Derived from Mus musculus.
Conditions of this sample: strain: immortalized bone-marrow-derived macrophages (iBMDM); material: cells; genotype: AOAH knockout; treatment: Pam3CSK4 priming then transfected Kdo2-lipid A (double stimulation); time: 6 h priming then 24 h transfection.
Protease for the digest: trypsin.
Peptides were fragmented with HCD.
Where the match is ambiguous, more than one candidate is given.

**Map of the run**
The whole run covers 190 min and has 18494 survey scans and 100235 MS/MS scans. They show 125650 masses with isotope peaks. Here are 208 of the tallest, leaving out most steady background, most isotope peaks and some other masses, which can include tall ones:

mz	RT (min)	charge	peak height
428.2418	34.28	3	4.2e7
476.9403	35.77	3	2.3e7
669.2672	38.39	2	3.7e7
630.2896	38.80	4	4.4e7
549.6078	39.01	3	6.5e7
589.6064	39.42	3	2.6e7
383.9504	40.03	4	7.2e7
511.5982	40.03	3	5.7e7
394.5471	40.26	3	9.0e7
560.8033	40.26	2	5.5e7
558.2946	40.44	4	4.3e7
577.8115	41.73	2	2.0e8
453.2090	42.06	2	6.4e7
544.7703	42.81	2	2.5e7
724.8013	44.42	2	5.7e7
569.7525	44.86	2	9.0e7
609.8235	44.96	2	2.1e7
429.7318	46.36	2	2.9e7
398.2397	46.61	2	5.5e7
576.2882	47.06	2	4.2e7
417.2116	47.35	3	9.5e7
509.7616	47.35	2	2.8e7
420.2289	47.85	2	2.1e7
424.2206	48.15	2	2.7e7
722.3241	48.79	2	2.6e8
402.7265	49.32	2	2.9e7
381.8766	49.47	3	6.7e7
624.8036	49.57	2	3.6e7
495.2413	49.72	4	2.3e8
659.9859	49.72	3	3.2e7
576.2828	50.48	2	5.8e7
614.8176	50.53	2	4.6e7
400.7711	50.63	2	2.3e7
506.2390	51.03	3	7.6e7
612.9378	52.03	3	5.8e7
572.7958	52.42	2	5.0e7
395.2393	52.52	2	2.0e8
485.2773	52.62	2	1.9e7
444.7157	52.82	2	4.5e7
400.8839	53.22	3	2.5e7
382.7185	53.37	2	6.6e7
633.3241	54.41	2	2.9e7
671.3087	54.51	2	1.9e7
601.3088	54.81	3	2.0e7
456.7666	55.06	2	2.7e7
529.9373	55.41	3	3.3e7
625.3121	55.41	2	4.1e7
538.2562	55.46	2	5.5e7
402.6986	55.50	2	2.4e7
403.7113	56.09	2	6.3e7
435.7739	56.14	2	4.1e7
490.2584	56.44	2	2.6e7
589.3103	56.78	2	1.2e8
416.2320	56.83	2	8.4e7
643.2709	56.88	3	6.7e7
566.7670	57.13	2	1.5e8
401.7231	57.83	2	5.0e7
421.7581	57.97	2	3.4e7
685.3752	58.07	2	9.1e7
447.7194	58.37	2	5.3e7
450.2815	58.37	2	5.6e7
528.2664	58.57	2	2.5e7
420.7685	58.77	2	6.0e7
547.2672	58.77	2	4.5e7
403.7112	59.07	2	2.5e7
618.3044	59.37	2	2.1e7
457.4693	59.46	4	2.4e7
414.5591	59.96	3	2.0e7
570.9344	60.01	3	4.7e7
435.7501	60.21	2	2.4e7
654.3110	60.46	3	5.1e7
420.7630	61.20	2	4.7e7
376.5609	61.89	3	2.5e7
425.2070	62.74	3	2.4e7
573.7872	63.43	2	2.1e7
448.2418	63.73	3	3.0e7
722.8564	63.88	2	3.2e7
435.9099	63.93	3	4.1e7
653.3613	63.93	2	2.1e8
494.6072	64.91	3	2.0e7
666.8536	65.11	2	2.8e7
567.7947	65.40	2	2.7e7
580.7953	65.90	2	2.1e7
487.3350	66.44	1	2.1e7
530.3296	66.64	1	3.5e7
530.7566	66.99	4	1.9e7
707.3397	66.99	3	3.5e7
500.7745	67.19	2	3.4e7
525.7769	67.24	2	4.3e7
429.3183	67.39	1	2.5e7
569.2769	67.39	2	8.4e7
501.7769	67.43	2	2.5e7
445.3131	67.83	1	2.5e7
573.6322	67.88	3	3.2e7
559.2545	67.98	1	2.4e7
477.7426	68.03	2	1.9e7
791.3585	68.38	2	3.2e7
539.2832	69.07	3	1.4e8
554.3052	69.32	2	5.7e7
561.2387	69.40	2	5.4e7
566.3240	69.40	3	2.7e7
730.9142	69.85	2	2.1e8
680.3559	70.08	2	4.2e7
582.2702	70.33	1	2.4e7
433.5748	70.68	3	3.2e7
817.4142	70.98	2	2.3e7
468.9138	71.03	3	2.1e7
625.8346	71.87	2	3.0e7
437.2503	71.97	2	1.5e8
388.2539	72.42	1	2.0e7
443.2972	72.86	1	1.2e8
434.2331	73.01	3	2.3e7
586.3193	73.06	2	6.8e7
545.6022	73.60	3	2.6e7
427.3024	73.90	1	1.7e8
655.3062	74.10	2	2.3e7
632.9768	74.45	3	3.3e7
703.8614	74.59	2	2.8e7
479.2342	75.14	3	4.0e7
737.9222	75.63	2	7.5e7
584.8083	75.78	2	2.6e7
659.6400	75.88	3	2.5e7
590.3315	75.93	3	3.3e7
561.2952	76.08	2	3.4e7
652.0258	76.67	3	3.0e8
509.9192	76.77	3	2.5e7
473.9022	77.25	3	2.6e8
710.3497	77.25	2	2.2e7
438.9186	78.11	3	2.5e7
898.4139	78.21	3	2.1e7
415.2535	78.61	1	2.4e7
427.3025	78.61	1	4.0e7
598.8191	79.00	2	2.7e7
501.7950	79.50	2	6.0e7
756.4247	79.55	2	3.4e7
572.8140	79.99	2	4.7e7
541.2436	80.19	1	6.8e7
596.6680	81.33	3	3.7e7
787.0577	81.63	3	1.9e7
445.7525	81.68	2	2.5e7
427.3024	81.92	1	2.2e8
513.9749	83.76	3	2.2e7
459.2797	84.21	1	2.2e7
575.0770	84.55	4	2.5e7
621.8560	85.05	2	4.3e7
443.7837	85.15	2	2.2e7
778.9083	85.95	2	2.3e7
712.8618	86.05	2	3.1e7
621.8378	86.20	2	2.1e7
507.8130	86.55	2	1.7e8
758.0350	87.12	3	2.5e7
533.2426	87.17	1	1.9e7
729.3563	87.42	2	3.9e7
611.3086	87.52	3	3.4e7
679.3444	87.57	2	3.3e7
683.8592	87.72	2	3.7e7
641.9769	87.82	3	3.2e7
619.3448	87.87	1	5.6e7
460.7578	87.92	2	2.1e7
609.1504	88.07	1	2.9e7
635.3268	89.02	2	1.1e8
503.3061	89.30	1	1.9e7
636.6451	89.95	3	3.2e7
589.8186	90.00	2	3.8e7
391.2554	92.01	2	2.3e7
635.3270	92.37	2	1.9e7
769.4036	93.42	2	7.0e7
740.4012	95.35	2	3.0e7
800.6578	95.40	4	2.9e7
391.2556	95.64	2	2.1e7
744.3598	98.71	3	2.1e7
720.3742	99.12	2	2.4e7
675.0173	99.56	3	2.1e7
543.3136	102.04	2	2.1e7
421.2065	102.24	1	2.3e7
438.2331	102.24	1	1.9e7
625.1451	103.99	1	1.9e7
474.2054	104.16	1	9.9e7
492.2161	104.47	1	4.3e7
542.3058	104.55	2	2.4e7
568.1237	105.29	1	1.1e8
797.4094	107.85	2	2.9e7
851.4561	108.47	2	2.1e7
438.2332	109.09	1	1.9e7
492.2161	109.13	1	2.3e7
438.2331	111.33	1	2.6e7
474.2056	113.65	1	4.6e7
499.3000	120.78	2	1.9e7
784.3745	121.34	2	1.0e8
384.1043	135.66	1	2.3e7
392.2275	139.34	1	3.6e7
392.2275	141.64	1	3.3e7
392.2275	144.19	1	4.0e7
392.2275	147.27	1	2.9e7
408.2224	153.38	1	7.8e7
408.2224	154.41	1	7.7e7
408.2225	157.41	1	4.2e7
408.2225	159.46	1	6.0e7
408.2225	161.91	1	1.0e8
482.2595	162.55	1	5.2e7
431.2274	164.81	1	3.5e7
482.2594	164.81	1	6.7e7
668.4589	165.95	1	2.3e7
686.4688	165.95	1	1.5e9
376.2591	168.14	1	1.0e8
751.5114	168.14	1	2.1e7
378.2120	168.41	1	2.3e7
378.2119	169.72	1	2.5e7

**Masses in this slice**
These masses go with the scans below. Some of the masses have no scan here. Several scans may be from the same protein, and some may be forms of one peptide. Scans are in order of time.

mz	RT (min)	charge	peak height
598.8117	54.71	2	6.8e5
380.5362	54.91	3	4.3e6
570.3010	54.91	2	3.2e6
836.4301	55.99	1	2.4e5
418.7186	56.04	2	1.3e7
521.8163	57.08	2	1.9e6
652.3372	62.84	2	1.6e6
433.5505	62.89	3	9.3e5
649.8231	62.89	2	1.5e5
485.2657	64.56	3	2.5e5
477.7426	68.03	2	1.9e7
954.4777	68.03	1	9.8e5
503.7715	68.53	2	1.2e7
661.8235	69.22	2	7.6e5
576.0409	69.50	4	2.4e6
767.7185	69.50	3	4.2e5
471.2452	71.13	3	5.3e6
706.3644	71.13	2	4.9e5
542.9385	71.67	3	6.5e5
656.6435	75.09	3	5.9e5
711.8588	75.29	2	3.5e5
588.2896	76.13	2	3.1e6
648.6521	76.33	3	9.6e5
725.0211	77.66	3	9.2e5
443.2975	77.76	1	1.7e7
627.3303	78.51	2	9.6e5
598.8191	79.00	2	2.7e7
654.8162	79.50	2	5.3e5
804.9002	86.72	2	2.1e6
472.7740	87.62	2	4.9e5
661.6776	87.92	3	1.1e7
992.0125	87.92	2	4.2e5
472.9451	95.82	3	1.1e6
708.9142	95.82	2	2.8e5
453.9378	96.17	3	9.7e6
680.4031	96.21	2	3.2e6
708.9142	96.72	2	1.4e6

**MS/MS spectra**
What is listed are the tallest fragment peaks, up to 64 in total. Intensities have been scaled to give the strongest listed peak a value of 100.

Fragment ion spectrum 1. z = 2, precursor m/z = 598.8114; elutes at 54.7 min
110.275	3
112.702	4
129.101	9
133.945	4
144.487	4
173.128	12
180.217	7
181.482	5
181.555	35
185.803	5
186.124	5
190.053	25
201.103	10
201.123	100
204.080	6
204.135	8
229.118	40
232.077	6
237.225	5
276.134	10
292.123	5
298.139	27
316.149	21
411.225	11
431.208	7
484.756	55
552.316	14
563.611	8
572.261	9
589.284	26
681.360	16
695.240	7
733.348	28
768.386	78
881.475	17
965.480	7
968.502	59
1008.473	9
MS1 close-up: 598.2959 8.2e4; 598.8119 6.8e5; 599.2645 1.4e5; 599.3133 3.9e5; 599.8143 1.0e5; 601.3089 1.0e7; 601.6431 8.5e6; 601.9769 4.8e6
Identified fragments:
m/z 129.101: y(1)-18
m/z 186.124: y(2)-18
m/z 201.123: a(2)
m/z 204.135: y(2)
m/z 229.118: b(2)
m/z 298.139: b(3)-18
m/z 316.149: b(3)
m/z 411.225: b(4)-18
m/z 484.756: y(8)^2
m/z 552.316: y(4)
m/z 681.360: y(5)
m/z 768.386: y(6)
m/z 881.475: y(7)
m/z 968.502: y(8)
Rank 1: DISLSEYK(cam)GK, 0.70
Source protein: Peroxiredoxin-1 (Prdx1, P35700), if the peptide is right

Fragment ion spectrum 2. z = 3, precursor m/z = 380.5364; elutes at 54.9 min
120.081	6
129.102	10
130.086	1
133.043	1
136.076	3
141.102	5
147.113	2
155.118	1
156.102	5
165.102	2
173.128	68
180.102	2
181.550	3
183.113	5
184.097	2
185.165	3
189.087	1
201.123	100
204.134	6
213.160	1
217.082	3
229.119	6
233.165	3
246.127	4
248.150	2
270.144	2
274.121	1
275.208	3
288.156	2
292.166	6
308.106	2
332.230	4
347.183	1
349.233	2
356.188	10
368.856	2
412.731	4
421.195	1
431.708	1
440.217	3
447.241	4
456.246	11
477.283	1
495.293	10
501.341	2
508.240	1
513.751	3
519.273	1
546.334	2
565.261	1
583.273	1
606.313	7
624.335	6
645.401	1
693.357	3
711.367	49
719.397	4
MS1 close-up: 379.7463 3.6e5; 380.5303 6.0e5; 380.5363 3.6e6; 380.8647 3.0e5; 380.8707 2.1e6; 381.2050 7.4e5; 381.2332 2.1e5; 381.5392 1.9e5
Identified fragments:
m/z 129.102: y(1)-18
m/z 130.086: y(1)-17
m/z 136.076: Y immonium
m/z 147.113: y(1)
m/z 189.087: int(SE-28)
m/z 201.123: a(2)
m/z 204.134: y(2)
m/z 217.082: int(SE)
m/z 229.119: b(2)
m/z 248.150: y(4)^2
m/z 288.156: a(3)
m/z 292.166: int(YK)
m/z 332.230: y(3)
m/z 347.183: y(6)-18^2
m/z 356.188: y(6)^2
m/z 412.731: y(7)^2
m/z 447.241: y(8)-18^2
m/z 456.246: y(8)^2
m/z 477.283: y(4)-18
m/z 495.293: y(4)
m/z 508.240: int(SEYK)
m/z 624.335: y(5)
m/z 693.357: y(6)-18
m/z 711.367: y(6)
Rank 1: DISLSEYKGK, 0.99
Source protein: Peroxiredoxin-1 (Prdx1, P35700)

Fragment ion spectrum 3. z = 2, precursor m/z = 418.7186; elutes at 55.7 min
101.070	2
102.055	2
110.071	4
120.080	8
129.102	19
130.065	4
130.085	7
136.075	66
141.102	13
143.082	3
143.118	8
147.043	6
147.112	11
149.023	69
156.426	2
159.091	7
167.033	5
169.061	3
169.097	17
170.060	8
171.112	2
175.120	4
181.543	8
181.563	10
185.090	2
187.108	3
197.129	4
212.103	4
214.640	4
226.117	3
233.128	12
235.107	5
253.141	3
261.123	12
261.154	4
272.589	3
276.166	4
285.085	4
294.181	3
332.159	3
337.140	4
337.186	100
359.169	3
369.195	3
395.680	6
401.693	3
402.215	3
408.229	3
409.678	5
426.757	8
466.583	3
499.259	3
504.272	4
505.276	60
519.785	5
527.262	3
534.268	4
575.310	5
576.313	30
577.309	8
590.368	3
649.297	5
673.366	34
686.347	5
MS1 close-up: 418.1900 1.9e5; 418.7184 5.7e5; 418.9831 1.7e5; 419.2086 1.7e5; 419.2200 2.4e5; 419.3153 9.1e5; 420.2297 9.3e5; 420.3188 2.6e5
Identified fragments:
m/z 120.080: F immonium
m/z 129.102: y(1)-18
m/z 130.085: y(1)-17
m/z 136.075: Y immonium
m/z 141.102: int(PA-28)
m/z 147.112: y(1)
m/z 169.097: int(PA)
m/z 212.103: int(PN)
m/z 233.128: a(2)
m/z 253.141: y(4)^2
m/z 261.123: b(2)
m/z 294.181: y(2)
m/z 332.159: b(3)
m/z 337.186: y(6)^2
m/z 359.169: int(PNF)
m/z 505.276: y(4)
m/z 527.262: int(PAPNF)
m/z 576.313: y(5)
m/z 673.366: y(6)
Rank 1: YPAPNFK, 0.99
Source protein: Peroxiredoxin-1 (Prdx1, P35700)

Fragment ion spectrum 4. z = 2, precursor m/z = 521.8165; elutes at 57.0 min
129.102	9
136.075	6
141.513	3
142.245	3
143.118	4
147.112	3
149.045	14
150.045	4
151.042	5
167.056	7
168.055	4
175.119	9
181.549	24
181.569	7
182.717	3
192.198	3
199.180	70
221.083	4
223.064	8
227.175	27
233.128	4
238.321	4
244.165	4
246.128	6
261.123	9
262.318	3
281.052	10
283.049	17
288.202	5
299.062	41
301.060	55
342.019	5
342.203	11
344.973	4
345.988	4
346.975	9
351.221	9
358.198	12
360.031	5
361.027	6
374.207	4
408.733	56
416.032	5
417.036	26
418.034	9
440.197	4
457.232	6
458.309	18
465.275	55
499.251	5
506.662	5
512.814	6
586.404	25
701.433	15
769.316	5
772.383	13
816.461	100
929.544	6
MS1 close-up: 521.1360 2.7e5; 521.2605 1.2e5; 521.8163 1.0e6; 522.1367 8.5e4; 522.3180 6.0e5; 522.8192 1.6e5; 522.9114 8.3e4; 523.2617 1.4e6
Identified fragments:
m/z 175.119: y(1)
m/z 199.180: a(2)
m/z 227.175: b(2)
m/z 288.202: y(2)
m/z 342.203: b(3)
m/z 351.221: y(6)^2
m/z 408.733: y(7)^2
m/z 457.232: b(4)
m/z 458.309: y(4)
m/z 465.275: y(8)^2
m/z 512.814: prec-18^2
m/z 586.404: y(5)
m/z 701.433: y(6)
m/z 816.461: y(7)
m/z 929.544: y(8)
Rank 1: IIDDKGILR, 0.99
Source protein: Peroxiredoxin-1 (Prdx1, P35700)

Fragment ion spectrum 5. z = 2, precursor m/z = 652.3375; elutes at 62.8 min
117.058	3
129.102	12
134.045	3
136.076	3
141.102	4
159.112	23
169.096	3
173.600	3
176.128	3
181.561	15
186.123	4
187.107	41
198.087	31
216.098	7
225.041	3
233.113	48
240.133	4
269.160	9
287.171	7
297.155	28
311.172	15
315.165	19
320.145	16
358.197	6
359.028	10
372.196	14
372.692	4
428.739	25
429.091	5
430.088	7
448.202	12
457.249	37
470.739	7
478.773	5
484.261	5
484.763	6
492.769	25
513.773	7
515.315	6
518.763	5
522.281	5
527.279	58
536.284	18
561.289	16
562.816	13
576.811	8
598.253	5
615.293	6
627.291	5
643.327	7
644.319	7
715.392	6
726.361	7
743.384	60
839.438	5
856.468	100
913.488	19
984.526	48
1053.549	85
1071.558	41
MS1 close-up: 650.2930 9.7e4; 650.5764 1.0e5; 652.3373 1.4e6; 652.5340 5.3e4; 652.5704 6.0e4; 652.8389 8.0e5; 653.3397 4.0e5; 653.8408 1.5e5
Identified fragments:
m/z 134.045: y(1)
m/z 159.112: int(SV-28)
m/z 169.096: int(SV-18)
m/z 187.107: int(SV)
m/z 198.087: int(GAS-18)
m/z 216.098: int(GAS)
m/z 233.113: y(2)
m/z 315.165: int(GASV)
m/z 320.145: y(3)
m/z 372.196: b(6)^2
m/z 428.739: b(7)^2
m/z 448.202: y(5)
m/z 457.249: b(8)^2
m/z 492.769: b(9)^2
m/z 527.279: b(10)-18^2
m/z 536.284: b(10)^2
m/z 561.289: y(6)
m/z 576.811: b(11)-18^2
m/z 627.291: b(5)-17
m/z 643.327: prec-18^2
m/z 644.319: b(5)
m/z 715.392: a(6)
m/z 726.361: b(6)-17
m/z 743.384: b(6)
m/z 839.438: b(7)-17
m/z 856.468: b(7)
m/z 913.488: b(8)
m/z 984.526: b(9)
m/z 1053.549: b(10)-18
m/z 1071.558: b(10)
Rank 1: KLNC(cam)QVIGASVD, 0.99
Source protein: Peroxiredoxin-1 (Prdx1, P35700)

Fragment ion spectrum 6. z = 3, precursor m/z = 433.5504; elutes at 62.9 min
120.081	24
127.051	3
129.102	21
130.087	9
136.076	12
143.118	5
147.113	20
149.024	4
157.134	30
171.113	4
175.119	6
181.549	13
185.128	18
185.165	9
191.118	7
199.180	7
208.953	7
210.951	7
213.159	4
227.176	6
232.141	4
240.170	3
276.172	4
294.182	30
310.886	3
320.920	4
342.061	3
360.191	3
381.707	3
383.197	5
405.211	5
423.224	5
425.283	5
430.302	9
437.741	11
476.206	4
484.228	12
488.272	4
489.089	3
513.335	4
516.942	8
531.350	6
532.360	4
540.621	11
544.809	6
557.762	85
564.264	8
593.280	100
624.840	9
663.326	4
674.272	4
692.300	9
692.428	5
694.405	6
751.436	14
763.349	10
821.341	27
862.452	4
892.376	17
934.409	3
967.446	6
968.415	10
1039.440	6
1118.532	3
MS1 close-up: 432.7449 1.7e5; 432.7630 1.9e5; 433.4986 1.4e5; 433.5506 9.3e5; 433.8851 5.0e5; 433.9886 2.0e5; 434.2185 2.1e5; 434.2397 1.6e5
Identified fragments:
m/z 120.081: F immonium
m/z 129.102: y(1)-18
m/z 130.087: y(1)-17
m/z 147.113: y(1)
m/z 157.134: a(2)
m/z 185.128: b(2)
m/z 276.172: y(2)-18
m/z 294.182: y(2)
m/z 383.197: y(6)^2
m/z 405.211: y(3)-18
m/z 423.224: y(3)
m/z 484.228: y(8)^2
m/z 557.762: y(9)^2
m/z 593.280: y(10)^2
m/z 967.446: y(8)
Rank 1: IAFSDRADEFK, 0.99
Source protein: Peroxiredoxin-1 (Prdx1, P35700)

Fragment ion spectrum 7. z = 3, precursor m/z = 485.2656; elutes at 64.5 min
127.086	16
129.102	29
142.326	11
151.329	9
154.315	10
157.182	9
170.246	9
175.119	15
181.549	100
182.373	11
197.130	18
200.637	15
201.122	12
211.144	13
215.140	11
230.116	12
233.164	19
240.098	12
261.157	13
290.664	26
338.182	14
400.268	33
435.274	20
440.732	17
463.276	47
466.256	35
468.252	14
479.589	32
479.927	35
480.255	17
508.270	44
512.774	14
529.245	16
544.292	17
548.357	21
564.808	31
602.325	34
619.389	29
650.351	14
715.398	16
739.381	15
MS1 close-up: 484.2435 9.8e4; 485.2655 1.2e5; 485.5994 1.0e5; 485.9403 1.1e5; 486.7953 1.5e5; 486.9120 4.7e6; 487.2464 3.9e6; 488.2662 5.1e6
Identified fragments:
m/z 127.086: a(2)
m/z 175.119: y(1)
m/z 200.637: y(3)^2
m/z 400.268: y(3)
m/z 463.276: y(8)^2
m/z 466.256: y(12)^3
m/z 479.589: prec-17^3
m/z 479.927: prec-17^3 iso1
m/z 529.245: b(5)
m/z 602.325: y(5)
m/z 650.351: y(11)^2
m/z 715.398: y(6)
m/z 739.381: b(7)
Rank 1: GPM(ox)NIPLISDPKR, 0.95
Source protein: Peroxiredoxin-1 (Prdx1, P35700)

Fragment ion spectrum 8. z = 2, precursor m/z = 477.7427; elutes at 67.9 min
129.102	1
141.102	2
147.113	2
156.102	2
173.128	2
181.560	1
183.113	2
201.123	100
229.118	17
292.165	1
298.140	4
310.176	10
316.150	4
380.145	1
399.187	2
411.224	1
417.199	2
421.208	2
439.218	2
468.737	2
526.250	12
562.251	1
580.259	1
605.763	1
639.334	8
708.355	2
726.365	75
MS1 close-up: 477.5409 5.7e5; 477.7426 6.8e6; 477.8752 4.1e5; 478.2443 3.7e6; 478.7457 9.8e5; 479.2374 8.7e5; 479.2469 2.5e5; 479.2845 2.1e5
Relative to scan 2, the neutral mass is about 185.12 Da lighter. Shared peaks include scan 2's b(2) and y(1). Moved by the same mass: scan 2's y(4) to 310.176 (y(2) here), y(5) to 439.218 (y(3) here), y(6) to 526.250 (y(4) here).
Identified fragments:
m/z 129.102: y(1)-18
m/z 147.113: y(1)
m/z 201.123: a(2)
m/z 229.118: b(2)
m/z 292.165: y(2)-18
m/z 298.140: b(3)-18
m/z 310.176: y(2)
m/z 316.150: b(3)
m/z 380.145: int(SEY)
m/z 411.224: b(4)-18
m/z 417.199: int(SLSE)
m/z 421.208: y(3)-18
m/z 439.218: y(3)
m/z 468.737: prec-18^2
m/z 526.250: y(4)
m/z 639.334: y(5)
m/z 708.355: y(6)-18
m/z 726.365: y(6)
Rank 1: DISLSEYK, 0.99
Source protein: Peroxiredoxin-1 (Prdx1, P35700)

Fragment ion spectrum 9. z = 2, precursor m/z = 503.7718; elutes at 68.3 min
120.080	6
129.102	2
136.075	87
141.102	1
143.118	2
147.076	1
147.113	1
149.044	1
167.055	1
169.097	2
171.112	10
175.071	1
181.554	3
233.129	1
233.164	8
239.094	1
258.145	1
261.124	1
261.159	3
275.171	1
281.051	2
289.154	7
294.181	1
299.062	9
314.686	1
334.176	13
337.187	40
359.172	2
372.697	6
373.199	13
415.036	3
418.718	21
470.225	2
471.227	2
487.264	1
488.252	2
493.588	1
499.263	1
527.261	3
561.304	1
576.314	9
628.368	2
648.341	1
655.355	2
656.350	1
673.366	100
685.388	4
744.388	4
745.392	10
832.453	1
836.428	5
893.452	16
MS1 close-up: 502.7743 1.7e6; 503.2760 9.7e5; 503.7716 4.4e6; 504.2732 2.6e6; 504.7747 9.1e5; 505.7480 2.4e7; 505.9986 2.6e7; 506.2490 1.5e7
Compared with scan 3, the neutral mass is about 170.11 Da heavier. Shared peaks include scan 3's y(1), y(2), y(5), y(6) and y(6)^2.
Identified fragments:
m/z 120.080: F immonium
m/z 129.102: y(1)-18
m/z 136.075: Y immonium
m/z 141.102: int(PA-28)
m/z 143.118: a(2)
m/z 147.113: y(1)
m/z 169.097: int(PA)
m/z 171.112: b(2)
m/z 233.129: int(YP-28)
m/z 261.124: int(YP)
m/z 294.181: y(2)
m/z 334.176: b(3)
m/z 337.187: y(6)^2
m/z 359.172: int(PNF)
m/z 418.718: y(7)^2
m/z 487.264: y(4)-18
m/z 488.252: y(4)-17
m/z 527.261: int(PAPNF)
m/z 576.314: y(5)
m/z 673.366: y(6)
m/z 836.428: y(7)
m/z 893.452: y(8)
Rank 1: IGYPAPNFK, 0.99
Source protein: Peroxiredoxin-1 (Prdx1, P35700)

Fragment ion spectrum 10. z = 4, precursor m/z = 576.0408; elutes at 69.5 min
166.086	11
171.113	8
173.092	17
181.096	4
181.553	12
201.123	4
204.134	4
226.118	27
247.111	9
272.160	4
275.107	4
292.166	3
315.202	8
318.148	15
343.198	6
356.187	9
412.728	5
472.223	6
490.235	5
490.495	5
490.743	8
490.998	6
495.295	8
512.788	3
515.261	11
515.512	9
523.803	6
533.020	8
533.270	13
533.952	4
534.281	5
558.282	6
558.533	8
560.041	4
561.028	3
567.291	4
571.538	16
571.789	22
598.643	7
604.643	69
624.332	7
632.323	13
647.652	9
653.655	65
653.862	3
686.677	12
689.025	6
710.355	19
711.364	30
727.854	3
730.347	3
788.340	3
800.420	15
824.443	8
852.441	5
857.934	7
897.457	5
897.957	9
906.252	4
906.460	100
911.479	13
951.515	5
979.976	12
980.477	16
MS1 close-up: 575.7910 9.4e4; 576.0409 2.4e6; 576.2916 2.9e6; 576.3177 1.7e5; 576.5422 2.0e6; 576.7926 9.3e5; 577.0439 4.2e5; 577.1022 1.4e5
Relative to scan 2, the neutral mass is about 1161.55 Da heavier. Shared peaks include that scan's y(2), y(4), y(5), y(6), y(6)^2 and y(7)^2.
Identified fragments:
m/z 171.113: int(AV)
m/z 173.092: b(2)
m/z 201.123: int(IS)
m/z 204.134: y(2)
m/z 226.118: b(3)-18
m/z 247.111: int(VM(ox))
m/z 272.160: int(TAV)
m/z 292.166: int(YK)
m/z 315.202: y(3)-17
m/z 318.148: int(AVM(ox))
m/z 343.198: b(4)
m/z 356.187: y(6)^2
m/z 412.728: y(7)^2
m/z 472.223: b(5)-18
m/z 490.235: b(5)
m/z 495.295: y(4)
m/z 512.788: y(9)^2
m/z 515.261: y(18)^4
m/z 515.512: y(18)^4 iso1
m/z 533.020: y(19)^4
m/z 533.270: y(19)^4 iso1
m/z 533.952: y(14)^3
m/z 558.282: y(20)^4
m/z 558.533: y(20)^4 iso1
m/z 560.041: prec-64^4
m/z 571.538: prec-18^4
m/z 571.789: prec-17^4
m/z 604.643: y(16)^3
m/z 624.332: y(5)
m/z 653.655: y(17)^3
m/z 686.677: y(18)^3
m/z 710.355: y(19)^3
m/z 711.364: y(6)
m/z 730.347: b(14)-18^2
m/z 800.420: y(14)^2
m/z 824.443: y(7)
m/z 857.934: y(15)^2
m/z 897.457: y(16)-18^2
m/z 897.957: y(16)-17^2
m/z 906.460: y(16)^2
m/z 911.479: y(8)
m/z 979.976: y(17)^2
m/z 980.477: y(17)^2 iso1
Rank 1: ATAVM(ox)PDGQFKDISLSEYKGK, 0.99
Source protein: Peroxiredoxin-1 (Prdx1, P35700)

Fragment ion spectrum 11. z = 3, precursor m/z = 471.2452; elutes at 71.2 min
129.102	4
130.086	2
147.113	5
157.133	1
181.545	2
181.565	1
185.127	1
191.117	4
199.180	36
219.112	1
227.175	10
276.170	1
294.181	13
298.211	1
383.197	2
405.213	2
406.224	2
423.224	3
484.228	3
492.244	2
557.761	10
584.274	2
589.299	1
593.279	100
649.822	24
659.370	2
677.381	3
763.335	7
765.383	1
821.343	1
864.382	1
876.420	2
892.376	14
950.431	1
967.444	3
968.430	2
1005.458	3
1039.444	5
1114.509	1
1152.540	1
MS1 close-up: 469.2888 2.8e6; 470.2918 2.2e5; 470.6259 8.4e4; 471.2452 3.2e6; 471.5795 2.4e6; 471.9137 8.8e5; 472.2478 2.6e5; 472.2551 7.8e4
Against scan 6, the neutral mass is about 113.08 Da heavier. Shared peaks include that scan's y(1), y(2), y(3), y(6)^2, y(8), y(8)^2, y(9)^2 and y(10)^2. Shifted by that mass: scan 6's b(2) to 298.211 (b(3) here).
Identified fragments:
m/z 129.102: y(1)-18
m/z 130.086: y(1)-17
m/z 147.113: y(1)
m/z 157.133: int(IA-28)
m/z 185.127: int(IA)
m/z 191.117: int(AF-28)
m/z 199.180: a(2)
m/z 219.112: int(AF)
m/z 227.175: b(2)
m/z 276.170: y(2)-18
m/z 294.181: y(2)
m/z 298.211: b(3)
m/z 383.197: y(6)^2
m/z 405.213: y(3)-18
m/z 423.224: y(3)
m/z 484.228: y(8)^2
m/z 557.761: y(9)^2
m/z 584.274: y(10)-18^2
m/z 593.279: y(10)^2
m/z 649.822: y(11)^2
m/z 765.383: y(6)
m/z 967.444: y(8)
m/z 1114.509: y(9)
Rank 1: IIAFSDRADEFK, 0.99
Source protein: Peroxiredoxin-1 (Prdx1, P35700)

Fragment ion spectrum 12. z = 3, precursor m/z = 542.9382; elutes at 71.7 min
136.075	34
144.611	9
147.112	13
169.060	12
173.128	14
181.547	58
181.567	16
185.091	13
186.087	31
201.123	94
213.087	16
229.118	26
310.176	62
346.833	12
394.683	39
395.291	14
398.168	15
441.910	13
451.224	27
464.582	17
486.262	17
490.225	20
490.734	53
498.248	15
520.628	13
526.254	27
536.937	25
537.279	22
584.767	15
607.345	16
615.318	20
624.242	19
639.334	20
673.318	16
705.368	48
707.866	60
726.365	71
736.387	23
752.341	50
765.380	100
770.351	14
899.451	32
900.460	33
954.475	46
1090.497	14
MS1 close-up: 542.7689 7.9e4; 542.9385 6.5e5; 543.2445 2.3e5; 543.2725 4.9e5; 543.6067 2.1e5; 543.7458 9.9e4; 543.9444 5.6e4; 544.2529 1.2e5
Relative to scan 8, the neutral mass is about 672.32 Da heavier. Shared peaks include that scan's y(1), y(2), y(4), y(5) and y(6).
Identified fragments:
m/z 136.075: Y immonium
m/z 147.112: y(1)
m/z 173.128: int(IS-28)
m/z 185.091: a(2)
m/z 186.087: int(GQ)
m/z 201.123: int(IS)
m/z 213.087: b(2)
m/z 229.118: int(DI)
m/z 310.176: y(2)
m/z 394.683: b(7)^2
m/z 398.168: b(4)
m/z 451.224: b(8)^2
m/z 526.254: y(4)
m/z 536.937: prec-18^3
m/z 615.318: y(10)^2
m/z 639.334: y(5)
m/z 673.318: b(6)
m/z 707.866: y(12)^2
m/z 726.365: y(6)
m/z 765.380: y(13)^2
m/z 770.351: b(7)-18
m/z 954.475: y(8)
Rank 1: PDGQFKDISLSEYK, 0.99
Source protein: Peroxiredoxin-1 (Prdx1, P35700)

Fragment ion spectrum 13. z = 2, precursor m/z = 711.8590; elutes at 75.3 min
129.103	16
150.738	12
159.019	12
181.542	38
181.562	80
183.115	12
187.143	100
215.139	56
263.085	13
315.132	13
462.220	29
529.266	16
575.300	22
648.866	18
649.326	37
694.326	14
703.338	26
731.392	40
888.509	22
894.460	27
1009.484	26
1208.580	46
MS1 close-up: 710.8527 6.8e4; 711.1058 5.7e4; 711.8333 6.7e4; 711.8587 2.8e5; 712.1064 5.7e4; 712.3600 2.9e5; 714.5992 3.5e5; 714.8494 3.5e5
Identified fragments:
m/z 187.143: a(2)
m/z 215.139: b(2)
m/z 263.085: y(2)
m/z 315.132: int(AQD)
m/z 462.220: y(4)
m/z 529.266: b(5)
m/z 575.300: y(5)
m/z 703.338: prec-17^2
m/z 731.392: y(7)
m/z 894.460: y(8)
m/z 1009.484: y(9)
m/z 1208.580: y(11)
Rank 1: TIAQDYGVLKADE, 0.99
Source protein: Peroxiredoxin-1 (Prdx1, P35700)

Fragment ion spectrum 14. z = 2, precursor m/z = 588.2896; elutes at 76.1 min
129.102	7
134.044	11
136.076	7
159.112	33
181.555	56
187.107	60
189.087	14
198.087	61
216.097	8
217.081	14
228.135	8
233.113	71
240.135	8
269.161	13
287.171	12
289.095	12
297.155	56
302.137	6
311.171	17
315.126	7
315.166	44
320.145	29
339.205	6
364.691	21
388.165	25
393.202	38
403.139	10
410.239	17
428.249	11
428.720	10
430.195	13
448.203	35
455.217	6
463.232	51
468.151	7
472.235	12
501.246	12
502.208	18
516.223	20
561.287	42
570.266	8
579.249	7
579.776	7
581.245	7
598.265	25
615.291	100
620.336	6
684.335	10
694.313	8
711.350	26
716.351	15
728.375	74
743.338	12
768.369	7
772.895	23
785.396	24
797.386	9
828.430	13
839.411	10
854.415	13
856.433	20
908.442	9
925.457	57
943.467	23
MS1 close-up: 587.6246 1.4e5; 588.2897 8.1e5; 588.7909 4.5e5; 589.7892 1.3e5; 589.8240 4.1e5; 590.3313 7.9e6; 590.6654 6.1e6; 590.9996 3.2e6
Compared with scan 5, the neutral mass is about 128.10 Da lighter. Shared peaks include that scan's y(1), y(2), y(3), y(5) and y(6). Moved by the same mass: scan 5's b(5) to 516.223 (b(4) here), b(6) to 615.291 (b(5) here), b(7) to 728.375 (b(6) here), b(8) to 785.396 (b(7) here), b(9) to 856.433 (b(8) here).
Identified fragments:
m/z 134.044: y(1)
m/z 159.112: int(SV-28)
m/z 187.107: int(SV)
m/z 198.087: int(GAS-18)
m/z 216.097: int(GAS)
m/z 228.135: b(2)
m/z 233.113: y(2)
m/z 289.095: int(C(cam)Q)
m/z 302.137: y(3)-18
m/z 315.166: int(GASV)
m/z 320.145: y(3)
m/z 388.165: b(3)
m/z 403.139: int(NC(cam)Q)
m/z 430.195: y(5)-18
m/z 448.203: y(5)
m/z 501.246: int(C(cam)QVI)
m/z 502.208: int(NC(cam)QV)
m/z 516.223: b(4)
m/z 561.287: y(6)
m/z 579.776: prec-17^2
m/z 598.265: b(5)-17
m/z 615.291: b(5)
m/z 711.350: b(6)-17
m/z 728.375: b(6)
m/z 768.369: b(7)-17
m/z 785.396: b(7)
m/z 839.411: b(8)-17
m/z 856.433: b(8)
m/z 925.457: b(9)-18
m/z 943.467: b(9)
Rank 1: LNC(cam)QVIGASVD, 0.99
Source protein: Peroxiredoxin-1 (Prdx1, P35700)

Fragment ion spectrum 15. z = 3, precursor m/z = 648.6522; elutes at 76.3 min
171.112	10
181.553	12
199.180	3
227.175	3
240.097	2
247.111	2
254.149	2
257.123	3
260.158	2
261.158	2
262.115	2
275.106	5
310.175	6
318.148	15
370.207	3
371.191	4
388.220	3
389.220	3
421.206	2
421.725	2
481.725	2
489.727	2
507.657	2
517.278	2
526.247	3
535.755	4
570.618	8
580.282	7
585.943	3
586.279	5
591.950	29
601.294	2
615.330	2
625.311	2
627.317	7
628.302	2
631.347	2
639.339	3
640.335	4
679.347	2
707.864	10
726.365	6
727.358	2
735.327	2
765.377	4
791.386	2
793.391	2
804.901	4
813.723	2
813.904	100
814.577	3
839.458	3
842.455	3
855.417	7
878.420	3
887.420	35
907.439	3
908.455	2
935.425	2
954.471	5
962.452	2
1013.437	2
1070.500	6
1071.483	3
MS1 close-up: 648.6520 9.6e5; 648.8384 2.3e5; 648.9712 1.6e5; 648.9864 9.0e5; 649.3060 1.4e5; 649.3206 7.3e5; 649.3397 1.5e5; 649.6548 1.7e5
Against scan 12, this peptide measures about 317.14 Da heavier. Recurring here: scan 12's y(2), y(4), y(5), y(6), y(8), y(10)^2, y(12)^2 and y(13)^2.
Identified fragments:
m/z 171.112: b(2)
m/z 247.111: int(VM(ox))
m/z 254.149: b(3)-64
m/z 310.175: y(2)
m/z 318.148: b(3)
m/z 421.206: y(3)-18
m/z 526.247: y(4)
m/z 591.950: y(15)^3
m/z 615.330: y(10)^2
m/z 627.317: prec-64^3
m/z 639.339: y(5)
m/z 679.347: y(11)^2
m/z 707.864: y(12)^2
m/z 726.365: y(6)
m/z 765.377: y(13)^2
m/z 804.901: y(14)-18^2
m/z 813.904: y(14)^2
m/z 855.417: y(15)-64^2
m/z 878.420: y(15)-18^2
m/z 887.420: y(15)^2
m/z 954.471: y(8)
Rank 1: AVM(ox)PDGQFKDISLSEYK, 0.99
Source protein: Peroxiredoxin-1 (Prdx1, P35700)

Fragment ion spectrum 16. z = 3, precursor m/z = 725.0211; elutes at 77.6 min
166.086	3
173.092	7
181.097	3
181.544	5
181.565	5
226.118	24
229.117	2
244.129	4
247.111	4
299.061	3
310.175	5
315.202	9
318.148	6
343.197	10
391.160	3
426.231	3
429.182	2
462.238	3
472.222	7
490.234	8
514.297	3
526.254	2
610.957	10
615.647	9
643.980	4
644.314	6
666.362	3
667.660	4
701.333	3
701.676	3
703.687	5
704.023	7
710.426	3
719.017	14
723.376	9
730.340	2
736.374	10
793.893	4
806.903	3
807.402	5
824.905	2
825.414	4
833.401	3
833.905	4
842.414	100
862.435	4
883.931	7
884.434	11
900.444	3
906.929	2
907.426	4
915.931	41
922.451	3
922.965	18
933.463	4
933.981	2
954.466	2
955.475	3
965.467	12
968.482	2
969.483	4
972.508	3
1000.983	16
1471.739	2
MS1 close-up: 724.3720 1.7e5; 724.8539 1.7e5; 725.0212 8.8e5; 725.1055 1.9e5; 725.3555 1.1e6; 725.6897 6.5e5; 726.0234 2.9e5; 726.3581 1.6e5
Relative to scan 10, the neutral mass is about 128.09 Da lighter. Shared peaks include scan 10's b(2), b(4) and b(5). Moved by the same mass, divided by the ion's charge: that scan's y(14)^2 to 736.374 (y(12)^2 here), y(15)^2 to 793.893 (y(13)^2 here), y(16)^2 to 842.414 (y(14)^2 here), y(17)^2 to 915.931 (y(15)^2 here), y(18)^3 to 643.980 (y(16)^3 here).
Identified fragments:
m/z 173.092: b(2)
m/z 226.118: b(3)-18
m/z 229.117: int(DI)
m/z 244.129: b(3)
m/z 247.111: int(VM(ox))
m/z 310.175: y(2)
m/z 315.202: a(4)
m/z 318.148: int(AVM(ox))
m/z 343.197: b(4)
m/z 426.231: b(5)-64
m/z 462.238: a(5)
m/z 472.222: b(5)-18
m/z 490.234: b(5)
m/z 526.254: y(4)
m/z 643.980: y(16)^3
m/z 644.314: y(16)^3 iso1
m/z 667.660: y(17)^3
m/z 703.687: prec-64^3
m/z 704.023: prec-64^3 iso1
m/z 719.017: prec-18^3
m/z 736.374: y(12)^2
m/z 793.893: y(13)^2
m/z 833.401: y(14)-18^2
m/z 833.905: y(14)-17^2
m/z 842.414: y(14)^2
m/z 883.931: y(15)-64^2
m/z 884.434: y(15)-64^2 iso1
m/z 906.929: y(15)-18^2
m/z 907.426: y(15)-17^2
m/z 915.931: y(15)^2
m/z 933.463: y(16)-64^2
m/z 965.467: y(16)^2
m/z 1000.983: y(17)^2
m/z 1471.739: y(12)
Rank 1: ATAVM(ox)PDGQFK(cam)DISLSEYK, 0.65
Source protein: Peroxiredoxin-1 (Prdx1, P35700), if the peptide is right

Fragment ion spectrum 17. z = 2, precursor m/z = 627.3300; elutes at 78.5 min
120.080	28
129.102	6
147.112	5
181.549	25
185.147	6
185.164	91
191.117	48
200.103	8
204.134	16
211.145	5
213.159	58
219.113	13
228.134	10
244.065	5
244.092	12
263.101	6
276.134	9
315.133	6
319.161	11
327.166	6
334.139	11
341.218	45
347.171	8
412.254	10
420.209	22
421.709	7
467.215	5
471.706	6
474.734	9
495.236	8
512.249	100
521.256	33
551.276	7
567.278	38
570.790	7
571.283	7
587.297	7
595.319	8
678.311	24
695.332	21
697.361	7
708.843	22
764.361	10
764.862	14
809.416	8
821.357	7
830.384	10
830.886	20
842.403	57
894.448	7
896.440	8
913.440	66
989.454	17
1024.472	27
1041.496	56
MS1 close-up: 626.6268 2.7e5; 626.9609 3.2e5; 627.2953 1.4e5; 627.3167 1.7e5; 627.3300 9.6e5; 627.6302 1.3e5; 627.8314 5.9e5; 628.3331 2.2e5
Identified fragments:
m/z 120.080: F immonium
m/z 129.102: y(1)-18
m/z 147.112: y(1)
m/z 185.164: a(2)
m/z 191.117: int(AF-28)
m/z 200.103: int(QA)
m/z 213.159: b(2)
m/z 219.113: int(AF)
m/z 228.134: int(VQ)
m/z 276.134: int(FQ)
m/z 319.161: y(2)
m/z 341.218: b(3)
m/z 347.171: int(QAF)
m/z 412.254: b(4)
m/z 420.209: y(3)
m/z 421.709: y(6)^2
m/z 512.249: y(8)-18^2
m/z 521.256: y(8)^2
m/z 567.278: y(4)
m/z 570.790: y(9)^2
m/z 678.311: y(5)-17
m/z 695.332: y(5)
m/z 842.403: y(6)
m/z 913.440: y(7)
m/z 1024.472: y(8)-17
m/z 1041.496: y(8)
Rank 1: LVQAFQFTD(cam)K, 0.65; alternatively LVQAFQFTDK(cam), 0.10
The site of the modification is ambiguous.
Source protein: Peroxiredoxin-1 (Prdx1, P35700), if the peptide is right

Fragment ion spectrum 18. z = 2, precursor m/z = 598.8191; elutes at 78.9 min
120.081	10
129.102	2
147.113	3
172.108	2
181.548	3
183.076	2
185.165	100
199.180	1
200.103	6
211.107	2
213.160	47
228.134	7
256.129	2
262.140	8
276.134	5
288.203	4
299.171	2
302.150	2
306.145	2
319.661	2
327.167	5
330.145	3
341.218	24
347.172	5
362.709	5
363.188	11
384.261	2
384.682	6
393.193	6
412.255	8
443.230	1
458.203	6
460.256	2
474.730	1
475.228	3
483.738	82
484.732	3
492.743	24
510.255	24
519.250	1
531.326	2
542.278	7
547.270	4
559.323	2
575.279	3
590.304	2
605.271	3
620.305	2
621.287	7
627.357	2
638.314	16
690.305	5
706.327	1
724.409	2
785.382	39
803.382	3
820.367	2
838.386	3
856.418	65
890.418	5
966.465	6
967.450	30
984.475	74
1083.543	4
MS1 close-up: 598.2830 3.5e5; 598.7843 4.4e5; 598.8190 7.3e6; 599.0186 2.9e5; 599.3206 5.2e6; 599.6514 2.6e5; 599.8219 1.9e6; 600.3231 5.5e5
Identified fragments:
m/z 120.081: F immonium
m/z 129.102: y(1)-18
m/z 147.113: y(1)
m/z 172.108: int(QA-28)
m/z 185.165: a(2)
m/z 200.103: int(QA)
m/z 213.160: b(2)
m/z 228.134: int(VQ)
m/z 262.140: y(2)
m/z 276.134: int(FQ)
m/z 299.171: int(VQA)
m/z 319.661: y(5)^2
m/z 341.218: b(3)
m/z 347.172: int(QAF)
m/z 363.188: y(3)
m/z 384.261: a(4)
m/z 384.682: y(6)-17^2
m/z 393.193: y(6)^2
m/z 412.255: b(4)
m/z 475.228: int(QAFQ)
m/z 483.738: y(8)-18^2
m/z 492.743: y(8)^2
m/z 510.255: y(4)
m/z 531.326: a(5)
m/z 542.278: y(9)^2
m/z 559.323: b(5)
m/z 590.304: prec-17^2
m/z 620.305: y(5)-18
m/z 621.287: y(5)-17
m/z 638.314: y(5)
m/z 785.382: y(6)
m/z 856.418: y(7)
m/z 966.465: y(8)-18
m/z 967.450: y(8)-17
m/z 984.475: y(8)
m/z 1083.543: y(9)
Rank 1: LVQAFQFTDK, 0.99
Source protein: Peroxiredoxin-1 (Prdx1, P35700)

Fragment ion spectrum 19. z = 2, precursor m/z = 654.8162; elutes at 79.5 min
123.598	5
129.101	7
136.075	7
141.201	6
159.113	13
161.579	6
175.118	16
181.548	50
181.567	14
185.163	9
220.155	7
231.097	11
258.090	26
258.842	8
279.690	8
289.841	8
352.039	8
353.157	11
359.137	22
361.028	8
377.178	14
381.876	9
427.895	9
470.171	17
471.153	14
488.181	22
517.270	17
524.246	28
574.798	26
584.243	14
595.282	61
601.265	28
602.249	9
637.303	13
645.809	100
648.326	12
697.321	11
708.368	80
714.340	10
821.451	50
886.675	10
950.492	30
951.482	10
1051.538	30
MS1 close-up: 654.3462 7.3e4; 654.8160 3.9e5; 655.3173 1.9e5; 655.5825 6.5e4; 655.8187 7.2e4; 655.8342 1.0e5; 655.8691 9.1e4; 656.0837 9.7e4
Identified fragments:
m/z 175.118: y(1)
m/z 231.097: int(TE)
m/z 258.090: b(2)
m/z 359.137: b(3)
m/z 377.178: y(3)
m/z 470.171: b(4)-18
m/z 488.181: b(4)
m/z 517.270: y(9)-18^2
m/z 524.246: y(4)
m/z 574.798: y(10)^2
m/z 595.282: y(5)
m/z 601.265: b(5)
m/z 645.809: prec-18^2
m/z 708.368: y(6)
m/z 714.340: b(6)
m/z 821.451: y(7)
m/z 950.492: y(8)
m/z 1051.538: y(9)
Rank 1: C(cam)PTEIIAFSDR, 0.99
Source protein: Peroxiredoxin-1 (Prdx1, P35700)

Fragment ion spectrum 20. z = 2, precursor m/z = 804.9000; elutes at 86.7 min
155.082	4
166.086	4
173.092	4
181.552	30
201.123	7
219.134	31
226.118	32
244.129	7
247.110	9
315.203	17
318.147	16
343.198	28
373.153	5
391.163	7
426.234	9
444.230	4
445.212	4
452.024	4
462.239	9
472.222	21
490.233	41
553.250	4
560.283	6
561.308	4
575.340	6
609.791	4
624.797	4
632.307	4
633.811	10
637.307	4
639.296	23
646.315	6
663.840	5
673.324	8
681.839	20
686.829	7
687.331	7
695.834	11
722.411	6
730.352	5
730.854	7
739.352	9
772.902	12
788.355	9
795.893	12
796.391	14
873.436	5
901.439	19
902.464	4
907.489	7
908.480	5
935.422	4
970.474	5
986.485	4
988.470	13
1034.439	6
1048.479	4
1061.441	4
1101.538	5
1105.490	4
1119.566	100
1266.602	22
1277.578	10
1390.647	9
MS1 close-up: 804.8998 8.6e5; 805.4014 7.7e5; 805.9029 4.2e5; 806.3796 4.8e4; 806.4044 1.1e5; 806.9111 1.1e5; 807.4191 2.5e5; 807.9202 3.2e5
Against scan 10, the neutral mass is about 692.35 Da lighter. Recurring here: that scan's b(2), b(4) and b(5). Shifted by that mass, divided by the ion's charge: that scan's y(8) to 219.134 (y(2) here), y(16)^2 to 560.283 (y(10)^2 here), y(17)^2 to 633.811 (y(11)^2 here).
Identified fragments:
m/z 155.082: b(2)-18
m/z 173.092: b(2)
m/z 201.123: y(2)-18
m/z 219.134: y(2)
m/z 226.118: b(3)-18
m/z 244.129: b(3)
m/z 247.110: int(VM(ox))
m/z 315.203: a(4)
m/z 318.147: int(AVM(ox))
m/z 343.198: b(4)
m/z 426.234: b(5)-64
m/z 462.239: a(5)
m/z 472.222: b(5)-18
m/z 490.233: b(5)
m/z 560.283: y(10)^2
m/z 575.340: y(5)
m/z 624.797: y(11)-18^2
m/z 633.811: y(11)^2
m/z 639.296: b(12)^2
m/z 686.829: b(13)-18^2
m/z 687.331: b(13)-18^2 iso1
m/z 695.834: b(13)^2
m/z 722.411: y(6)
m/z 730.352: b(14)-18^2
m/z 730.854: b(14)-18^2 iso1
m/z 739.352: b(14)^2
m/z 772.902: prec-64^2
m/z 795.893: prec-18^2
m/z 796.391: prec-17^2
m/z 907.489: y(8)
m/z 1119.566: y(10)
m/z 1266.602: y(11)
m/z 1277.578: b(12)
Rank 1: ATAVM(ox)PDGQFKDISL, 0.99
Source protein: Peroxiredoxin-1 (Prdx1, P35700)

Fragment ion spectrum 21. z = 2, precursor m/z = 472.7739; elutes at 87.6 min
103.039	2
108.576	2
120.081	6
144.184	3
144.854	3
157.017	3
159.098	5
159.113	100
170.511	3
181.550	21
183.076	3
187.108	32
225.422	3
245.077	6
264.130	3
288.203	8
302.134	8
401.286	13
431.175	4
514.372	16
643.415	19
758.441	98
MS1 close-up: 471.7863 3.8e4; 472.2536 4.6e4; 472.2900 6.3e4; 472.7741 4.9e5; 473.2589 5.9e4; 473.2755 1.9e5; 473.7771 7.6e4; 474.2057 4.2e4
Identified fragments:
m/z 159.113: a(2)
m/z 187.108: b(2)
m/z 245.077: int(DE)
m/z 288.203: y(2)
m/z 302.134: b(3)
m/z 401.286: y(3)
m/z 431.175: b(4)
m/z 514.372: y(4)
m/z 643.415: y(5)
m/z 758.441: y(6)
Rank 1: SVDEIIRL, 0.99
Source protein: Peroxiredoxin-1 (Prdx1, P35700)

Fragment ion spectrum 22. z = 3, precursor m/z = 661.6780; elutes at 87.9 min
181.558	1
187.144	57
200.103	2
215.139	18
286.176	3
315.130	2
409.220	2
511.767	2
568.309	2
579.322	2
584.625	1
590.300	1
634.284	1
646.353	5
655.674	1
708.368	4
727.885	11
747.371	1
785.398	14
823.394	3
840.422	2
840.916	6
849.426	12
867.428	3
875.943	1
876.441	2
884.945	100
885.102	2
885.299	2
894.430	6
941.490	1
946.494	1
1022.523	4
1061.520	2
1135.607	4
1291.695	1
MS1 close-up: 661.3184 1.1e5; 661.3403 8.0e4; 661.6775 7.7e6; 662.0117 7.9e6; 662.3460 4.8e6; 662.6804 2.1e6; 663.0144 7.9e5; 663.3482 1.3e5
Against scan 13, the neutral mass is about 560.31 Da heavier. The peaks in common include scan 13's b(2). Shifted by that mass: that scan's y(2) to 823.394 (y(7) here), y(4) to 1022.523 (y(9) here), y(5) to 1135.607 (y(10) here), y(7) to 1291.695 (y(12) here).
Identified fragments:
m/z 187.144: a(2)
m/z 200.103: int(AQ)
m/z 215.139: b(2)
m/z 286.176: b(3)
m/z 315.130: int(AQD)
m/z 409.220: y(3)
m/z 511.767: y(9)^2
m/z 568.309: y(10)^2
m/z 579.322: y(5)
m/z 590.300: y(16)^3
m/z 646.353: y(12)^2
m/z 655.674: prec-18^3
m/z 708.368: y(6)
m/z 727.885: y(13)^2
m/z 785.398: y(14)^2
m/z 823.394: y(7)
m/z 840.422: y(15)-18^2
m/z 840.916: y(15)-17^2
m/z 849.426: y(15)^2
m/z 875.943: y(16)-18^2
m/z 876.441: y(16)-17^2
m/z 884.945: y(16)^2
m/z 894.430: y(8)
m/z 941.490: y(17)^2
m/z 1022.523: y(9)
m/z 1135.607: y(10)
m/z 1291.695: y(12)
Rank 1: TIAQDYGVLKADEGISFR, 0.99
Source protein: Peroxiredoxin-1 (Prdx1, P35700)

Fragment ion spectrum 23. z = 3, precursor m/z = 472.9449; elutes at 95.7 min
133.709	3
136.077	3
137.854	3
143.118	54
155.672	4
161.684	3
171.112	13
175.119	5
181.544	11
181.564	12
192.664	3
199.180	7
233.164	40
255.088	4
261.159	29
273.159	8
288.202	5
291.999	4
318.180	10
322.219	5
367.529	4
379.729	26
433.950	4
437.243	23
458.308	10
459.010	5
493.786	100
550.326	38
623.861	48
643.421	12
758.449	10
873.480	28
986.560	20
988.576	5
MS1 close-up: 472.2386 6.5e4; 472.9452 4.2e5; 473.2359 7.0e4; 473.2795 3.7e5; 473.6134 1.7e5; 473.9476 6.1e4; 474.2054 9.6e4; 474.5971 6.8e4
Relative to scan 4, the neutral mass is about 374.19 Da heavier. Recurring here: scan 4's y(1), y(2) and y(4).
Identified fragments:
m/z 143.118: a(2)
m/z 171.112: b(2)
m/z 175.119: y(1)
m/z 233.164: int(LF-28)
m/z 261.159: int(LF)
m/z 288.202: y(2)
m/z 318.180: b(3)
m/z 322.219: y(5)^2
m/z 379.729: y(6)^2
m/z 437.243: y(7)^2
m/z 458.308: y(4)
m/z 493.786: y(8)^2
m/z 550.326: y(9)^2
m/z 623.861: y(10)^2
m/z 643.421: y(5)
m/z 758.449: y(6)
m/z 873.480: y(7)
m/z 986.560: y(8)
Rank 1: GLFIIDDK(cam)GILR, 0.75
Source protein: Peroxiredoxin-1 (Prdx1, P35700), if the peptide is right

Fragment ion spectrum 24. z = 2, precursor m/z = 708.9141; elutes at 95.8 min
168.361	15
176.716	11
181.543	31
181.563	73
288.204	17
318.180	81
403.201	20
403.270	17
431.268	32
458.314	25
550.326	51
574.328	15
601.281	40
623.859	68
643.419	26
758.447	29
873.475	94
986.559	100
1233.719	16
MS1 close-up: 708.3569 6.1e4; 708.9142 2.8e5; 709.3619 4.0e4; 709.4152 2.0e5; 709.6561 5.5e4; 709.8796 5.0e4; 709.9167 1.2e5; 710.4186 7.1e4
Identified fragments:
m/z 288.204: y(2)
m/z 318.180: b(3)
m/z 403.270: a(4)
m/z 431.268: b(4)
m/z 458.314: y(4)
m/z 550.326: y(9)^2
m/z 623.859: y(10)^2
m/z 643.419: y(5)
m/z 758.447: y(6)
m/z 873.475: y(7)
m/z 986.559: y(8)
Rank 1: GLFIIDDK(cam)GILR, 0.75
Source protein: Peroxiredoxin-1 (Prdx1, P35700), if the peptide is right

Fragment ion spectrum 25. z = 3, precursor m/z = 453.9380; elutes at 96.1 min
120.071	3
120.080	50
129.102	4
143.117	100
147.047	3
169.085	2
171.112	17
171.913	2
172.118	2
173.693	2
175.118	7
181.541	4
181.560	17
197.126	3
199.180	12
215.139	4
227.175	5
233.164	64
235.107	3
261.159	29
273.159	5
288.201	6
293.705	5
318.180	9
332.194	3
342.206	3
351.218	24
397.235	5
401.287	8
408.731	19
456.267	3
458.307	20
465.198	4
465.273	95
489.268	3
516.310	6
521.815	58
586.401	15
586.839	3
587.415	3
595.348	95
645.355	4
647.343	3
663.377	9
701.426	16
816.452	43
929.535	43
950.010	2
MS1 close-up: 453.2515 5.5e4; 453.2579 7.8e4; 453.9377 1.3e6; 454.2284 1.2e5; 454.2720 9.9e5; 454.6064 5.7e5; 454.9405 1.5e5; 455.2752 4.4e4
Against scan 4, the neutral mass is about 317.17 Da heavier. Recurring here: that scan's y(4), y(5), y(6), y(6)^2, y(7), y(7)^2, y(8) and y(8)^2.
Identified fragments:
m/z 120.080: F immonium
m/z 143.117: a(2)
m/z 171.112: b(2)
m/z 172.118: b(2) iso1
m/z 175.118: y(1)
m/z 199.180: int(II-28)
m/z 227.175: int(II)
m/z 233.164: int(LF-28)
m/z 261.159: int(LF)
m/z 288.201: y(2)
m/z 293.705: y(5)^2
m/z 318.180: b(3)
m/z 351.218: y(6)^2
m/z 397.235: y(10)^3
m/z 401.287: y(3)
m/z 408.731: y(7)^2
m/z 456.267: y(8)-18^2
m/z 458.307: y(4)
m/z 465.273: y(8)^2
m/z 489.268: int(FIID)
m/z 521.815: y(9)^2
m/z 586.401: y(5)
m/z 586.839: y(10)-17^2
m/z 595.348: y(10)^2
m/z 701.426: y(6)
m/z 816.452: y(7)
m/z 929.535: y(8)
Rank 1: GLFIIDDKGILR, 0.99
Source protein: Peroxiredoxin-1 (Prdx1, P35700)

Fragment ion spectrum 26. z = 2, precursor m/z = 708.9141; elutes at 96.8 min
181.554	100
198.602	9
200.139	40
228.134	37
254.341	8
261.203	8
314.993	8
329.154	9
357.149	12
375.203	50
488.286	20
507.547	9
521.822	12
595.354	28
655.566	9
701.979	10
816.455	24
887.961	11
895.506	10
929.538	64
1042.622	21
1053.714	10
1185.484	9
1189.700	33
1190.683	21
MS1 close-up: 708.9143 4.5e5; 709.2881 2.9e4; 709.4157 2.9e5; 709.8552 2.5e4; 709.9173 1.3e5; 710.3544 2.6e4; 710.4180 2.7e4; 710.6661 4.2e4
Identified fragments:
m/z 200.139: a(2)
m/z 228.134: b(2)
m/z 375.203: b(3)
m/z 488.286: b(4)
m/z 521.822: y(9)^2
m/z 595.354: y(10)^2
m/z 816.455: y(7)
m/z 929.538: y(8)
m/z 1042.622: y(9)
m/z 1189.700: y(10)
Rank 1: (cam)-GLFIIDDKGILR, 0.35
Source protein: Peroxiredoxin-1 (Prdx1, P35700), if the peptide is right

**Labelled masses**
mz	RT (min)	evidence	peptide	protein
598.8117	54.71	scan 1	DISLSEYK(cam)GK (uncertain)	Prdx1, if the peptide is right
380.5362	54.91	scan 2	DISLSEYKGK	Prdx1
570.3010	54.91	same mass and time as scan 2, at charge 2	DISLSEYKGK	Prdx1
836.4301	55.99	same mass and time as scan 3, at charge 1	YPAPNFK	Prdx1
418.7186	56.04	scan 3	YPAPNFK	Prdx1
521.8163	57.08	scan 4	IIDDKGILR	Prdx1
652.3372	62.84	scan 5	KLNC(cam)QVIGASVD	Prdx1
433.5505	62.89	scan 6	IAFSDRADEFK	Prdx1
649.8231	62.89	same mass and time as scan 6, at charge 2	IAFSDRADEFK	Prdx1
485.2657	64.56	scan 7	GPM(ox)NIPLISDPKR	Prdx1
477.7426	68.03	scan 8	DISLSEYK	Prdx1
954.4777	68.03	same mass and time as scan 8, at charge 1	DISLSEYK	Prdx1
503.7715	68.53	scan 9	IGYPAPNFK	Prdx1
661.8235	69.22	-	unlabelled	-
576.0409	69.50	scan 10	ATAVM(ox)PDGQFKDISLSEYKGK	Prdx1
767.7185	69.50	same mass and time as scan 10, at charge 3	ATAVM(ox)PDGQFKDISLSEYKGK	Prdx1
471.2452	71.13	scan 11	IIAFSDRADEFK	Prdx1
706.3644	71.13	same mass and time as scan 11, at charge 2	IIAFSDRADEFK	Prdx1
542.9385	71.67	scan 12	PDGQFKDISLSEYK	Prdx1
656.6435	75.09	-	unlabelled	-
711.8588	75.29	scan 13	TIAQDYGVLKADE	Prdx1
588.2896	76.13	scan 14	LNC(cam)QVIGASVD	Prdx1
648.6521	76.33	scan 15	AVM(ox)PDGQFKDISLSEYK	Prdx1
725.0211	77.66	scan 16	ATAVM(ox)PDGQFK(cam)DISLSEYK (uncertain)	Prdx1, if the peptide is right
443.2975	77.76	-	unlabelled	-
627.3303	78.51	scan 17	LVQAFQFTD(cam)K (uncertain)	Prdx1, if the peptide is right
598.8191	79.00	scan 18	LVQAFQFTDK	Prdx1
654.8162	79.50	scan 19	C(cam)PTEIIAFSDR	Prdx1
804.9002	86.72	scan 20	ATAVM(ox)PDGQFKDISL	Prdx1
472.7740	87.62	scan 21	SVDEIIRL	Prdx1
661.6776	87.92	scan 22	TIAQDYGVLKADEGISFR	Prdx1
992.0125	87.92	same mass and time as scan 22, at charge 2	TIAQDYGVLKADEGISFR	Prdx1
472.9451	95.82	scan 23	GLFIIDDK(cam)GILR (uncertain)	Prdx1, if the peptide is right
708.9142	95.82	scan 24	GLFIIDDK(cam)GILR (uncertain)	Prdx1, if the peptide is right
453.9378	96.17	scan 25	GLFIIDDKGILR	Prdx1
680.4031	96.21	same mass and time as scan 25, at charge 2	GLFIIDDKGILR	Prdx1
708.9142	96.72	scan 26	(cam)-GLFIIDDKGILR (only a guess)	Prdx1, if the peptide is right

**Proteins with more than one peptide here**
- Scans 2, 3, 4, 5, 6, 7, 8, 9, 10, 11, 12, 13, 14, 15, 18, 19, 20, 21, 22 and 25: 20 peptides of Peroxiredoxin-1 (Prdx1, P35700). These scans cover residues 8-37, 52-79, 98-140 and 152-168 of its 199 residues. Scans 1, 16, 17, 23, 24 and 26 may belong here too.